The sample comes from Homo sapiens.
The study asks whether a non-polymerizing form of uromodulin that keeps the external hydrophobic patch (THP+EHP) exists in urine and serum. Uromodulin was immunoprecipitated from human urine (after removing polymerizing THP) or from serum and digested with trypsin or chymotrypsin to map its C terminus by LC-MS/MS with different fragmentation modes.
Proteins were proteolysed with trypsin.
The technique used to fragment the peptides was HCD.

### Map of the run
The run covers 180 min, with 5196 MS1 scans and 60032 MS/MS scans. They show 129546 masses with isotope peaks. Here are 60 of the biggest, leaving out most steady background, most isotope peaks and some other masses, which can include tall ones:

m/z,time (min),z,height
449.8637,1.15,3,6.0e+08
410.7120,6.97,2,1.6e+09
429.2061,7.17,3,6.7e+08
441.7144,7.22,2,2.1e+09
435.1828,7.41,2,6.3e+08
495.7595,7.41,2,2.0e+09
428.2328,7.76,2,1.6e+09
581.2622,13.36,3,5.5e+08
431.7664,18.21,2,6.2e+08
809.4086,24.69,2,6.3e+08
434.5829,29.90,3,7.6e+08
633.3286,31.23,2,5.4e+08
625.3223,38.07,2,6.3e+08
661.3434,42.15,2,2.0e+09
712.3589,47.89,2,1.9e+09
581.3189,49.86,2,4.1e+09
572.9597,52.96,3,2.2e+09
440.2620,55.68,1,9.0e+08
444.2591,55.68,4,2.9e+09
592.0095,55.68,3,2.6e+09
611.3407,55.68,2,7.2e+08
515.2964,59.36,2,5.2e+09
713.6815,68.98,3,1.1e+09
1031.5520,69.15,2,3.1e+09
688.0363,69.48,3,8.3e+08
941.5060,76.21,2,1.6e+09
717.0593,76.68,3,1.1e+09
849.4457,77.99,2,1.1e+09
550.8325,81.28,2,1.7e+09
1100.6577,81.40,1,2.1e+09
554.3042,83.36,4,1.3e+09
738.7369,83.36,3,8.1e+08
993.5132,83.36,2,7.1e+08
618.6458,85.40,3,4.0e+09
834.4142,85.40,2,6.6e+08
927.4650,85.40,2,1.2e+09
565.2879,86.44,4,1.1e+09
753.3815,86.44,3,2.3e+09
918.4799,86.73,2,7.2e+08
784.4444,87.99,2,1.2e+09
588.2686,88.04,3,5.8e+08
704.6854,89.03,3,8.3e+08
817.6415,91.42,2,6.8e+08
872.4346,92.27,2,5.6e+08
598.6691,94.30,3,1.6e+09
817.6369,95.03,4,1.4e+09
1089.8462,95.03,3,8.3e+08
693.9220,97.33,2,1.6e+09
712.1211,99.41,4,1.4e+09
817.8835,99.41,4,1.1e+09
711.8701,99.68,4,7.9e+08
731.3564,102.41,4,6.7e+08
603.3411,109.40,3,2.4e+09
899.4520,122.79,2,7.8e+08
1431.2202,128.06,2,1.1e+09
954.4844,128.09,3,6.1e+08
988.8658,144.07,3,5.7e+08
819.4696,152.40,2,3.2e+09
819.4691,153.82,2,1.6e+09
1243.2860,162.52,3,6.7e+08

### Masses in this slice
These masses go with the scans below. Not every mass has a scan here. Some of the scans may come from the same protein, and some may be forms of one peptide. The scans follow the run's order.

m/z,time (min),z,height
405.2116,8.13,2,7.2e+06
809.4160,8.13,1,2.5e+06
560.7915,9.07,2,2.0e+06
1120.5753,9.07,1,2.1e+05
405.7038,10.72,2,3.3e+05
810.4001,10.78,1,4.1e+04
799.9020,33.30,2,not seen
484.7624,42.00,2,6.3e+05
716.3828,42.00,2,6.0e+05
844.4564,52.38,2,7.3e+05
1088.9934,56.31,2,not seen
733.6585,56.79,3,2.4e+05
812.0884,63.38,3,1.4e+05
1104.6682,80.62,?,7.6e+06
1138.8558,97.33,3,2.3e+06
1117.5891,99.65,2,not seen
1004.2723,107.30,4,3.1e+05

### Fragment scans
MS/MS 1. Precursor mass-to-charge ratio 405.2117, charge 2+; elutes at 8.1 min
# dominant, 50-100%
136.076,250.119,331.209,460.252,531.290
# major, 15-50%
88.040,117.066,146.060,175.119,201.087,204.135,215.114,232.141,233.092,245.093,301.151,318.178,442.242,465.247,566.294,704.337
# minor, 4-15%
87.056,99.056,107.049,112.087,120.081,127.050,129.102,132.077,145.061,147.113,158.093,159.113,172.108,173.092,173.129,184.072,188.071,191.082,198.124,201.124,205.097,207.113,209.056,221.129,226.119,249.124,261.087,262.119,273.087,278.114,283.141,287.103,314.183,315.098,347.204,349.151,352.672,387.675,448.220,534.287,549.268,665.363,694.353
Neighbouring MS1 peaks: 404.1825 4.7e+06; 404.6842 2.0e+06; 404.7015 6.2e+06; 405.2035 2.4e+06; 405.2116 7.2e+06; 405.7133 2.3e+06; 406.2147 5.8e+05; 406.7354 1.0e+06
Leading candidate: GSVTFNGK
How sure: almost certain, 99%
Protein: IgGFc-binding protein (FCGBP, Q9Y6R7)
Ions assigned: 147.113 y(1), 204.135 y(2), 318.178 y(3), 465.247 y(4), 566.294 y(5), 665.363 y(6), 145.061 b(2), 129.102 y(1)-H2O, 301.151 y(3)-NH3, 448.220 y(4)-NH3, 549.268 y(5)-NH3, 127.050 b(2)-H2O, 226.119 b(3)-H2O, 117.066 a(2), 87.056 immonium N, 120.081 immonium F
Apparently also in the isolation window: NYAEVGR/2 at m/z 404.70, with 175.119 y(1), 232.141 y(2), 278.114 b(2), 331.209 y(3), 349.151 b(3), 460.252 y(4), 531.290 y(5), 694.353 y(6)

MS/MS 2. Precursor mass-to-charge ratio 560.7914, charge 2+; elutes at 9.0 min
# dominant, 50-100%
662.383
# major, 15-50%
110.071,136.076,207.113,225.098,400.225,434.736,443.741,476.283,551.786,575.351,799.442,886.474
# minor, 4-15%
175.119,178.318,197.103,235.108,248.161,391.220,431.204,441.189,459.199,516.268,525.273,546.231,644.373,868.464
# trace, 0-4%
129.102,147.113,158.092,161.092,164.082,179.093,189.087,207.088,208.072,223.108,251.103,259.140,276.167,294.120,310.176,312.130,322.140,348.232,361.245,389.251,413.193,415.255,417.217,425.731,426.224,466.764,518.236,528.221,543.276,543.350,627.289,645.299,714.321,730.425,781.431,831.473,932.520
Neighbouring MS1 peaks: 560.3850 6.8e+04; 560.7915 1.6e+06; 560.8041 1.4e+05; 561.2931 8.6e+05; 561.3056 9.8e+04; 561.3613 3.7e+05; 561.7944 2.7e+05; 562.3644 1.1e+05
Leading candidate: AYSHSVSLTR
How sure: almost certain, 99%
Protein: IgGFc-binding protein (FCGBP, Q9Y6R7)
Ions assigned: 175.119 y(1), 276.167 y(2), 389.251 y(3), 476.283 y(4), 575.351 y(5), 662.383 y(6), 799.442 y(7), 400.225 y(7)++, 886.474 y(8), 443.741 y(8)++, 525.273 y(9)++, 235.108 b(2), 322.140 b(3), 459.199 b(4), 546.231 b(5), 645.299 b(6), 158.092 y(1)-NH3, 259.140 y(2)-NH3, 644.373 y(6)-H2O, 781.431 y(7)-H2O, 391.220 y(7)-H2O++, 868.464 y(8)-H2O, 434.736 y(8)-H2O++, 516.268 y(9)-H2O++, 441.189 b(4)-H2O, 528.221 b(5)-H2O, 627.289 b(6)-H2O, 714.321 b(7)-H2O, 207.113 a(2), 431.204 a(4), 518.236 a(5), 551.786 precursor-H2O++, 197.103 int(SH-CO), 207.088 int(SH-H2O), 223.108 int(YS-CO), 225.098 int(SH), 251.103 int(YS), 294.120 int(SHS-H2O), 312.130 int(SHS), 110.071 immonium H, 136.076 immonium Y

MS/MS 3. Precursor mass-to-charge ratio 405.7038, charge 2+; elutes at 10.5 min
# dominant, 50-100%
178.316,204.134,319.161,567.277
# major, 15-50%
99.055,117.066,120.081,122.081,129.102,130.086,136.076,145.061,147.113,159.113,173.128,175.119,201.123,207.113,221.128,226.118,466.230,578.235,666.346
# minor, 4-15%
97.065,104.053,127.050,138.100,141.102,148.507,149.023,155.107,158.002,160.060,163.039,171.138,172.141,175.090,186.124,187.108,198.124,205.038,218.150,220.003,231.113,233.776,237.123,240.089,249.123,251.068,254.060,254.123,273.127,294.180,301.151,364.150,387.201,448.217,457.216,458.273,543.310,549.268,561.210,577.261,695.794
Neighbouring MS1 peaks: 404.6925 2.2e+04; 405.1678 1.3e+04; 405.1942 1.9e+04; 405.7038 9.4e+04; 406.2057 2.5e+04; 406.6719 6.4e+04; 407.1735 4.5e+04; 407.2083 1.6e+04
Against scan 1, the neutral mass is about 0.98 Da heavier. Recurring here: that scan's b(2), y(1) and y(2). Shifted by that mass: that scan's y(3) to 319.161, y(4) to 466.230, y(5) to 567.277, y(6) to 666.346.
Leading candidate: GSVTFN[+0.9840]GK
How sure: almost certain, 99%
Protein: IgGFc-binding protein (FCGBP, Q9Y6R7)
Ions assigned: 147.113 y(1), 204.134 y(2), 319.161 y(3), 466.230 y(4), 567.277 y(5), 666.346 y(6), 145.061 b(2), 129.102 y(1)-H2O, 130.086 y(1)-NH3, 186.124 y(2)-H2O, 187.108 y(2)-NH3, 301.151 y(3)-H2O, 448.217 y(4)-H2O, 549.268 y(5)-H2O, 127.050 b(2)-H2O, 226.118 b(3)-H2O, 117.066 a(2), 173.128 int(VT-CO), 201.123 int(VT), 221.128 int(TF-CO), 231.113 int(TF-H2O), 249.123 int(TF), 364.150 int(TFN[+0.9840]), 120.081 immonium F

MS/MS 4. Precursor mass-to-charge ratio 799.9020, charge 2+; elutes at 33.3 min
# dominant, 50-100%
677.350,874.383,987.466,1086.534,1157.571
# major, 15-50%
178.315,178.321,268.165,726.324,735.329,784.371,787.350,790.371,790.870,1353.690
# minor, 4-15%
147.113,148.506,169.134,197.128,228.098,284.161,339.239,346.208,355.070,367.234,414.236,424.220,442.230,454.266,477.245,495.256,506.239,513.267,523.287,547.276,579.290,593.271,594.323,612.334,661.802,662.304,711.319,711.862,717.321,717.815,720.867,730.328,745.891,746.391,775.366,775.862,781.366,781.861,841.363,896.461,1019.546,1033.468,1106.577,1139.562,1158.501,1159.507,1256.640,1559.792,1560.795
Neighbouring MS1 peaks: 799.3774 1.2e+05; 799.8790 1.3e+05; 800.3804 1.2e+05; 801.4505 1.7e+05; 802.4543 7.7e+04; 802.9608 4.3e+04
Leading candidate: ASSPVAVLSGHSC[+57.0215]AQK
How sure: almost certain, 99%
Protein: IgGFc-binding protein (FCGBP, Q9Y6R7)
Ions assigned: 147.113 y(1), 346.208 y(3), 506.239 y(4), 593.271 y(5), 730.328 y(6), 787.350 y(7), 874.383 y(8), 987.466 y(9), 1086.534 y(10), 1157.571 y(11), 579.290 y(11)++, 1256.640 y(12), 1353.690 y(13), 677.350 y(13)++, 720.867 y(14)++, 442.230 b(5), 513.267 b(6), 612.334 b(7), 1139.562 y(11)-H2O, 711.862 y(14)-H2O++, 228.098 b(3)-H2O, 424.220 b(5)-H2O, 495.256 b(6)-H2O, 594.323 b(7)-H2O, 414.236 a(5), 169.134 int(PV-CO), 197.128 int(PV), 268.165 int(PVA), 284.161 int(SPV), 367.234 int(PVAV)

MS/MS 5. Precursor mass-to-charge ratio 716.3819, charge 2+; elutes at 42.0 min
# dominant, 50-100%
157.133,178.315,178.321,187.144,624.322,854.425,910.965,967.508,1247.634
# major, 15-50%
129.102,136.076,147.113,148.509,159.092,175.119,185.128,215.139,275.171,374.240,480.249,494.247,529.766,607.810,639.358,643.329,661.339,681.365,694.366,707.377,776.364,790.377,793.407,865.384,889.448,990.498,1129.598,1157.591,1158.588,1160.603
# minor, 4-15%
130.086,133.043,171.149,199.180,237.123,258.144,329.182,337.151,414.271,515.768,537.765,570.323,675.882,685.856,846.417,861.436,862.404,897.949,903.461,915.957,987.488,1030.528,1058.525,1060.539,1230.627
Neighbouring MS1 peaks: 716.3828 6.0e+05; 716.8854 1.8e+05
Leading candidate: AISGLTIDGHAVGAK + a sodium ion in place of a proton (+21.982 Da) (site open)
How sure: highly likely, 90%
Protein: IgGFc-binding protein (FCGBP, Q9Y6R7)
Ions assigned: 147.113 y(1), 275.171 y(3), 374.240 y(4), 639.358 y(7), 776.364 y(8), 889.448 y(9), 990.498 y(10), 1160.603 y(12), 1247.634 y(13), 624.322 y(13)++, 185.128 b(2), 329.182 b(4), 793.407 b(8), 987.488 b(10), 494.247 b(10)++, 1058.525 b(11), 529.766 b(11)++, 1157.591 b(12), 607.810 b(13)++, 643.329 b(14)++, 129.102 y(1)-H2O, 130.086 y(1)-NH3, 258.144 y(3)-NH3, 157.133 a(2), 1030.528 a(11), 1129.598 a(12), 707.377 precursor-H2O++, 187.144 int(LT-CO), 215.139 int(LT), 1158.588 b(12) iso1

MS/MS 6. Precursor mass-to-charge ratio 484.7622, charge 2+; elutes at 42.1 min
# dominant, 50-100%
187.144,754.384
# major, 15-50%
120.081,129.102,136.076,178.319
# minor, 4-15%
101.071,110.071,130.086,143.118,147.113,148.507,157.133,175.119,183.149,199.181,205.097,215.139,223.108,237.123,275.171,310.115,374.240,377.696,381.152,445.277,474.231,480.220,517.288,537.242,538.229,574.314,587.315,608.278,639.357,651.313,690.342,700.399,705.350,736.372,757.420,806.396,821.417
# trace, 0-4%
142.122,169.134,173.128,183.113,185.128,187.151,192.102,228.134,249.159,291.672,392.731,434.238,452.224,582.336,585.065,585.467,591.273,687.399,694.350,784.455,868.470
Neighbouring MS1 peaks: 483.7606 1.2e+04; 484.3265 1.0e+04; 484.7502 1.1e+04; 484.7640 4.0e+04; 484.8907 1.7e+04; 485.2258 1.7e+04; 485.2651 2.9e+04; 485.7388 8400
Against scan 5, this peptide measures about 463.24 Da lighter. The two peak together, so the shorter may have broken off the longer in the ion source. The peaks in common include that scan's y(1), y(3), y(4) and y(7). Moved by the same mass: scan 5's b(12) to 694.350 (b(7) here).
Leading candidate: TIDGHAVGAK
How sure: almost certain, 99%
Protein: IgGFc-binding protein (FCGBP, Q9Y6R7)
Ions assigned: 147.113 y(1), 275.171 y(3), 374.240 y(4), 445.277 y(5), 582.336 y(6), 291.672 y(6)++, 639.357 y(7), 754.384 y(8), 377.696 y(8)++, 434.238 y(9)++, 215.139 b(2), 694.350 b(7), 129.102 y(1)-H2O, 130.086 y(1)-NH3, 736.372 y(8)-H2O, 187.144 a(2), 228.134 int(AVG), 310.115 int(DGH), 381.152 int(DGHA), 110.071 immonium H

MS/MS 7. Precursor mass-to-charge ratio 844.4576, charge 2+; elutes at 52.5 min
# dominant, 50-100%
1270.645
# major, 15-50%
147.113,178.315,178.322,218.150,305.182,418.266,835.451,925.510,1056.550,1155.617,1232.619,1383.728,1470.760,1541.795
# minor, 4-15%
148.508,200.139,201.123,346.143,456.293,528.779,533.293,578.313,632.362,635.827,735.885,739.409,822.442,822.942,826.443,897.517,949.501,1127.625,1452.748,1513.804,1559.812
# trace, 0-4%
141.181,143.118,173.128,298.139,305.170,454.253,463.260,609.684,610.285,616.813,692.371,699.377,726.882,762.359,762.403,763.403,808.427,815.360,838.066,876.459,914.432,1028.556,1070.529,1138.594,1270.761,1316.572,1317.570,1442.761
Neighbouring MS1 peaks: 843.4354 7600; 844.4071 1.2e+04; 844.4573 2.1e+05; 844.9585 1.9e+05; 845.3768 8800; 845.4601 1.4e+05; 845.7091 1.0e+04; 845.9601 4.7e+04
Leading candidate: VTVRPGESVMVN[+0.9840]ISAK
How sure: almost certain, 99%
Protein: IgGFc-binding protein (FCGBP, Q9Y6R7)
Ions assigned: 147.113 y(1), 218.150 y(2), 305.182 y(3), 418.266 y(4), 533.293 y(5), 632.362 y(6), 763.403 y(7), 949.501 y(9), 1232.619 y(12), 616.813 y(12)++, 201.123 b(2), 456.293 b(4), 739.409 b(7), 826.443 b(8), 925.510 b(9), 463.260 b(9)++, 1056.550 b(10), 528.779 b(10)++, 1155.617 b(11), 578.313 b(11)++, 1270.645 b(12), 635.827 b(12)++, 1383.728 b(13), 692.371 b(13)++, 1470.760 b(14), 735.885 b(14)++, 1541.795 b(15), 200.139 y(2)-H2O, 808.427 b(8)-H2O, 454.253 b(9)-H2O++, 1138.594 b(11)-NH3, 1452.748 b(14)-H2O, 726.882 b(14)-H2O++, 762.403 b(15)-H2O++, 173.128 a(2), 897.517 a(9), 1028.556 a(10), 1127.625 a(11), 1442.761 a(14), 1513.804 a(15), 835.451 precursor-H2O++, 346.143 int(MVN[+0.9840])

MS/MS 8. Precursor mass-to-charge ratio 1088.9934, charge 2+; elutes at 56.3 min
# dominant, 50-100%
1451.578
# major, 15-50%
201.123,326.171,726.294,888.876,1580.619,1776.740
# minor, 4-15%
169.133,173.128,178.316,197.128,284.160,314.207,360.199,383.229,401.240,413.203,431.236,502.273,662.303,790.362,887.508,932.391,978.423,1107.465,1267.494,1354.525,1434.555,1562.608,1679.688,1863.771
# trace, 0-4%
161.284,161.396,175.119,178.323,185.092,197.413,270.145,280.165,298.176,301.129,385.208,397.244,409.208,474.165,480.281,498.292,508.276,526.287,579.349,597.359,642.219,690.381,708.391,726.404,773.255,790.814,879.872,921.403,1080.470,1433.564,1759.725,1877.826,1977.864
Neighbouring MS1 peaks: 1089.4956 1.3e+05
Leading candidate: TVLSPVEPSC[+57.0215]EGMQC[+57.0215]AAGQR
How sure: almost certain, 99%
Protein: IgGFc-binding protein (FCGBP, Q9Y6R7)
Ions assigned: 175.119 y(1), 360.199 y(3), 431.236 y(4), 502.273 y(5), 662.303 y(6), 790.362 y(7), 921.403 y(8), 978.423 y(9), 1107.465 y(10), 1267.494 y(11), 1354.525 y(12), 1451.578 y(13), 726.294 y(13)++, 1580.619 y(14), 790.814 y(14)++, 1679.688 y(15), 1776.740 y(16), 888.876 y(16)++, 1863.771 y(17), 932.391 y(17)++, 201.123 b(2), 314.207 b(3), 401.240 b(4), 498.292 b(5), 597.359 b(6), 726.404 b(7), 1433.564 y(13)-H2O, 1434.555 y(13)-NH3, 1562.608 y(14)-H2O, 1759.725 y(16)-NH3, 879.872 y(16)-H2O++, 383.229 b(4)-H2O, 480.281 b(5)-H2O, 579.349 b(6)-H2O, 708.391 b(7)-H2O, 173.128 a(2), 1080.470 precursor-NH3++, 169.133 int(PV-CO), 185.092 int(SP), 197.128 int(PV), 280.165 int(LSP-H2O), 284.160 int(SPV), 298.176 int(LSP), 326.171 int(PVE), 397.244 int(VLSP), 413.203 int(SPVE), 474.165 int(EPSC[+57.0215])

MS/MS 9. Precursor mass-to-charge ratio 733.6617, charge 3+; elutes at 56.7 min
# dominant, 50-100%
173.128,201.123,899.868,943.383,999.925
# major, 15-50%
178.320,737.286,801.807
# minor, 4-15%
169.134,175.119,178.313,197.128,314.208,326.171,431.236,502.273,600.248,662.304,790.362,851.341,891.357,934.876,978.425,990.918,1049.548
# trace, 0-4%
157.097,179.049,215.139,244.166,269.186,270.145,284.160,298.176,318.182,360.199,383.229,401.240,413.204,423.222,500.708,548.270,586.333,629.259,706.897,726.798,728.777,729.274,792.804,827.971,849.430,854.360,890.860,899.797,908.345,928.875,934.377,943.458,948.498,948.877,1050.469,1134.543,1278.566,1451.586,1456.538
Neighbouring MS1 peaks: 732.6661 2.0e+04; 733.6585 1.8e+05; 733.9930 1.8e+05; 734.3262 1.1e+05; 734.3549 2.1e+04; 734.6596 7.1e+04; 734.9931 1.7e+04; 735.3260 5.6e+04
Compared with scan 8, the neutral mass is about 21.99 Da heavier. Recurring here: scan 8's b(4), y(1), y(3), y(4), y(5), y(6), y(7) and y(9). Shifted by that mass, divided by the ion's charge: scan 8's y(13)++ to 737.286, y(14)++ to 801.807, y(16)++ to 899.868, y(17)++ to 943.383.
Leading candidate: TVLSPVEPSC[+57.0215]EGMQC[+57.0215]AAGQR with a sodium ion in place of a proton (+21.982 Da) (unlocalised)
How sure: highly likely, 90%
Protein: IgGFc-binding protein (FCGBP, Q9Y6R7)
Ions assigned: 175.119 y(1), 360.199 y(3), 431.236 y(4), 502.273 y(5), 662.304 y(6), 790.362 y(7), 978.425 y(9), 737.286 y(13)++, 801.807 y(14)++, 851.341 y(15)++, 899.868 y(16)++, 943.383 y(17)++, 629.259 y(17)+++, 999.925 y(18)++, 201.123 b(2), 314.208 b(3), 401.240 b(4), 1278.566 b(12), 1456.538 y(13)-NH3, 728.777 y(13)-NH3++, 792.804 y(14)-H2O++, 890.860 y(16)-H2O++, 891.357 y(16)-NH3++, 934.377 y(17)-H2O++, 934.876 y(17)-NH3++, 990.918 y(18)-H2O++, 383.229 b(4)-H2O, 173.128 a(2), 169.134 int(PV-CO), 197.128 int(PV), 284.160 int(SPV), 298.176 int(LSP), 326.171 int(PVE), 413.204 int(SPVE), 423.222 int(PVEP), 729.274 y(13)-NH3++ iso1

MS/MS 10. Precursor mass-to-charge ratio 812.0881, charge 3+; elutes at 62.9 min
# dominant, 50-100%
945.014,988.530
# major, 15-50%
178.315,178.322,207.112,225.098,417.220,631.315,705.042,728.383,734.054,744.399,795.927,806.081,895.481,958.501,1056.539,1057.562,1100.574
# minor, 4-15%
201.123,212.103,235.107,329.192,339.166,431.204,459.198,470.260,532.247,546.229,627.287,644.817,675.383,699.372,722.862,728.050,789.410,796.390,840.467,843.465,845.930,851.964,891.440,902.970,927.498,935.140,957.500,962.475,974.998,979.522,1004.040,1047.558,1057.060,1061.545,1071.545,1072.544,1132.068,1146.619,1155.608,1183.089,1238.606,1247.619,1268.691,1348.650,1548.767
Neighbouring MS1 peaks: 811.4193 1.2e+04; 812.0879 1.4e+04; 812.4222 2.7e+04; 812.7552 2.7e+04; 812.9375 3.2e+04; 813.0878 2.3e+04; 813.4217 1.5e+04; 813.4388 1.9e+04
Relative to scan 2, the neutral mass is about 1313.67 Da heavier. The peaks in common include scan 2's b(2), b(4) and b(5). Shifted by that mass, divided by the ion's charge: that scan's y(7)++ to 1057.060 (y(19)++ here), y(8)++ to 1100.574 (y(20)++ here).
Leading candidate: AYSHSVSLTRGEVGFVLVDNQR
How sure: almost certain, 99%
Protein: IgGFc-binding protein (FCGBP, Q9Y6R7)
Ions assigned: 417.220 y(3), 532.247 y(4), 631.315 y(5), 744.399 y(6), 843.465 y(7), 1047.558 y(9), 1146.619 y(10), 851.964 y(15)++, 895.481 y(16)++, 945.014 y(17)++, 988.530 y(18)++, 1057.060 y(19)++, 705.042 y(19)+++, 1100.574 y(20)++, 734.054 y(20)+++, 235.107 b(2), 459.198 b(4), 546.229 b(5), 644.817 b(12)++, 722.862 b(14)++, 796.390 b(15)++, 845.930 b(16)++, 979.522 y(18)-H2O++, 627.287 b(6)-H2O, 207.112 a(2), 431.204 a(4), 806.081 precursor-H2O+++, 201.123 int(SL), 225.098 int(SH), 1057.562 y(19)++ iso1

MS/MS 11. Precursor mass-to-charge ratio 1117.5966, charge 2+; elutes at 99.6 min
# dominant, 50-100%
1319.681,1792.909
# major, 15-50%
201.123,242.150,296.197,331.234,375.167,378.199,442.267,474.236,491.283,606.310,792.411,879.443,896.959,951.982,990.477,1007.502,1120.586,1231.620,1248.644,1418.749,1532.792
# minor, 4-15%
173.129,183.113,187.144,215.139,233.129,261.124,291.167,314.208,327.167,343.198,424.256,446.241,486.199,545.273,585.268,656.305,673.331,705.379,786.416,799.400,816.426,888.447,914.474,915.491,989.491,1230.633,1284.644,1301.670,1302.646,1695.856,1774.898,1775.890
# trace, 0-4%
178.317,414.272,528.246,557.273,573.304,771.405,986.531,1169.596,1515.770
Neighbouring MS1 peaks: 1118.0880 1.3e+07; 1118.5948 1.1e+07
Leading candidate: VTLQPYNVAQLQSSVDLSGSK
How sure: highly likely, 90%
Protein: IgGFc-binding protein (FCGBP, Q9Y6R7)
Ions assigned: 291.167 y(3), 378.199 y(4), 491.283 y(5), 606.310 y(6), 705.379 y(7), 792.411 y(8), 879.443 y(9), 1007.502 y(10), 1120.586 y(11), 1248.644 y(12), 1319.681 y(13), 1418.749 y(14), 1532.792 y(15), 1695.856 y(16), 1792.909 y(17), 896.959 y(17)++, 201.123 b(2), 314.208 b(3), 442.267 b(4), 816.426 b(7), 915.491 b(8), 986.531 b(9), 989.491 y(10)-H2O, 990.477 y(10)-NH3, 1230.633 y(12)-H2O, 1231.620 y(12)-NH3, 1301.670 y(13)-H2O, 1302.646 y(13)-NH3, 1515.770 y(15)-NH3, 1774.898 y(17)-H2O, 1775.890 y(17)-NH3, 888.447 y(17)-NH3++, 951.982 y(18)-H2O++, 183.113 b(2)-H2O, 296.197 b(3)-H2O, 424.256 b(4)-H2O, 799.400 b(7)-NH3, 173.129 a(2), 414.272 a(4), 187.144 int(TL-CO), 215.139 int(TL), 233.129 int(PY-CO), 242.150 int(LQ), 261.124 int(PY), 343.198 int(TLQ), 375.167 int(PYN), 474.236 int(PYNV), 545.273 int(PYNVA), 673.331 int(PYNVAQ)

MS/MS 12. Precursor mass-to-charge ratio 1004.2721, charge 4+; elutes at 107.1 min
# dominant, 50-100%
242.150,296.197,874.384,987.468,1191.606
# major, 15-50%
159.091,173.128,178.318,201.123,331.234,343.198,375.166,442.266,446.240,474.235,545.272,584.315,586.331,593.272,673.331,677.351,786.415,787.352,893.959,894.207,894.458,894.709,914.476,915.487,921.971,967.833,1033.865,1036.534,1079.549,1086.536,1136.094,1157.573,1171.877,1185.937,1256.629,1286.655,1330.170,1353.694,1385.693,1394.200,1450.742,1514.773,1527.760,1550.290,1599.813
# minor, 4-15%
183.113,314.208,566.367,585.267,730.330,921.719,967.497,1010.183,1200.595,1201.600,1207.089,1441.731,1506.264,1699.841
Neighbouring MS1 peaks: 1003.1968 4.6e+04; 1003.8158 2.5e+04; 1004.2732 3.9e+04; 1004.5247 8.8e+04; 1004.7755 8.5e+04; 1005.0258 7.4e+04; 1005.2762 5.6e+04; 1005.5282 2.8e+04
Against scan 11, this peptide measures about 1779.88 Da heavier. The peaks in common include that scan's b(2), b(3), b(4) and b(8).
Leading candidate: VTLQPYNVAQLQSSVDLSGSKVTASSPVAVLSGHSC[+57.0215]AQK
How sure: almost certain, 99%
Protein: IgGFc-binding protein (FCGBP, Q9Y6R7)
Ions assigned: 593.272 y(5), 730.330 y(6), 787.352 y(7), 874.384 y(8), 987.468 y(9), 1086.536 y(10), 1157.573 y(11), 1353.694 y(13), 677.351 y(13)++, 1527.760 y(15), 1699.841 y(17), 1079.549 y(22)++, 1136.094 y(23)++, 1286.655 y(26)++, 1330.170 y(27)++, 1394.200 y(28)++, 1450.742 y(29)++, 967.497 y(29)+++, 1514.773 y(30)++, 1010.183 y(30)+++, 1550.290 y(31)++, 1033.865 y(31)+++, 1599.813 y(32)++, 1191.606 y(35)+++, 201.123 b(2), 314.208 b(3), 442.266 b(4), 915.487 b(8), 1385.693 y(28)-NH3++, 1441.731 y(29)-H2O++, 1506.264 y(30)-NH3++, 183.113 b(2)-H2O, 296.197 b(3)-H2O, 173.128 a(2), 242.150 int(LQ), 343.198 int(TLQ), 375.166 int(PYN), 474.235 int(PYNV), 545.272 int(PYNVA), 673.331 int(PYNVAQ), 967.833 y(29)+++ iso1

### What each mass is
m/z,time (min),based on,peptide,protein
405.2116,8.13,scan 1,GSVTFNGK,FCGBP
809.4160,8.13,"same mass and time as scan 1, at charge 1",GSVTFNGK,FCGBP
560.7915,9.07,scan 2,AYSHSVSLTR,FCGBP
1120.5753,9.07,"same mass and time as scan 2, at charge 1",AYSHSVSLTR,FCGBP
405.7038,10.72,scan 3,GSVTFN[+0.9840]GK,FCGBP
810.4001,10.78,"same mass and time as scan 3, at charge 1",GSVTFN[+0.9840]GK,FCGBP
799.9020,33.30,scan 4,ASSPVAVLSGHSC[+57.0215]AQK,FCGBP
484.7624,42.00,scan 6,TIDGHAVGAK,FCGBP
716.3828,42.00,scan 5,AISGLTIDGHAVGAK with a sodium ion in place of a proton (+21.982 Da) (unlocalised),FCGBP
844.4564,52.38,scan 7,VTVRPGESVMVN[+0.9840]ISAK,FCGBP
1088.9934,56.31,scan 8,TVLSPVEPSC[+57.0215]EGMQC[+57.0215]AAGQR,FCGBP
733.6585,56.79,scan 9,"TVLSPVEPSC[+57.0215]EGMQC[+57.0215]AAGQR plus a sodium ion in place of a proton (+21.982 Da), site not determined",FCGBP
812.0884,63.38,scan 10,AYSHSVSLTRGEVGFVLVDNQR,FCGBP
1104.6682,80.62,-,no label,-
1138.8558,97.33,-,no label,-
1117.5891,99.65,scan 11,VTLQPYNVAQLQSSVDLSGSK,FCGBP
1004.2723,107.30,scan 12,VTLQPYNVAQLQSSVDLSGSKVTASSPVAVLSGHSC[+57.0215]AQK,FCGBP

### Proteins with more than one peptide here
- Scans 1, 2, 3, 4, 5, 6, 7, 8, 9, 10, 11 and 12: 10 peptides of IgGFc-binding protein (FCGBP, Q9Y6R7). These scans cover residues 80-95, 176-183, 193-231, 366-380, 435-454 and 535-556 of its 5405 residues.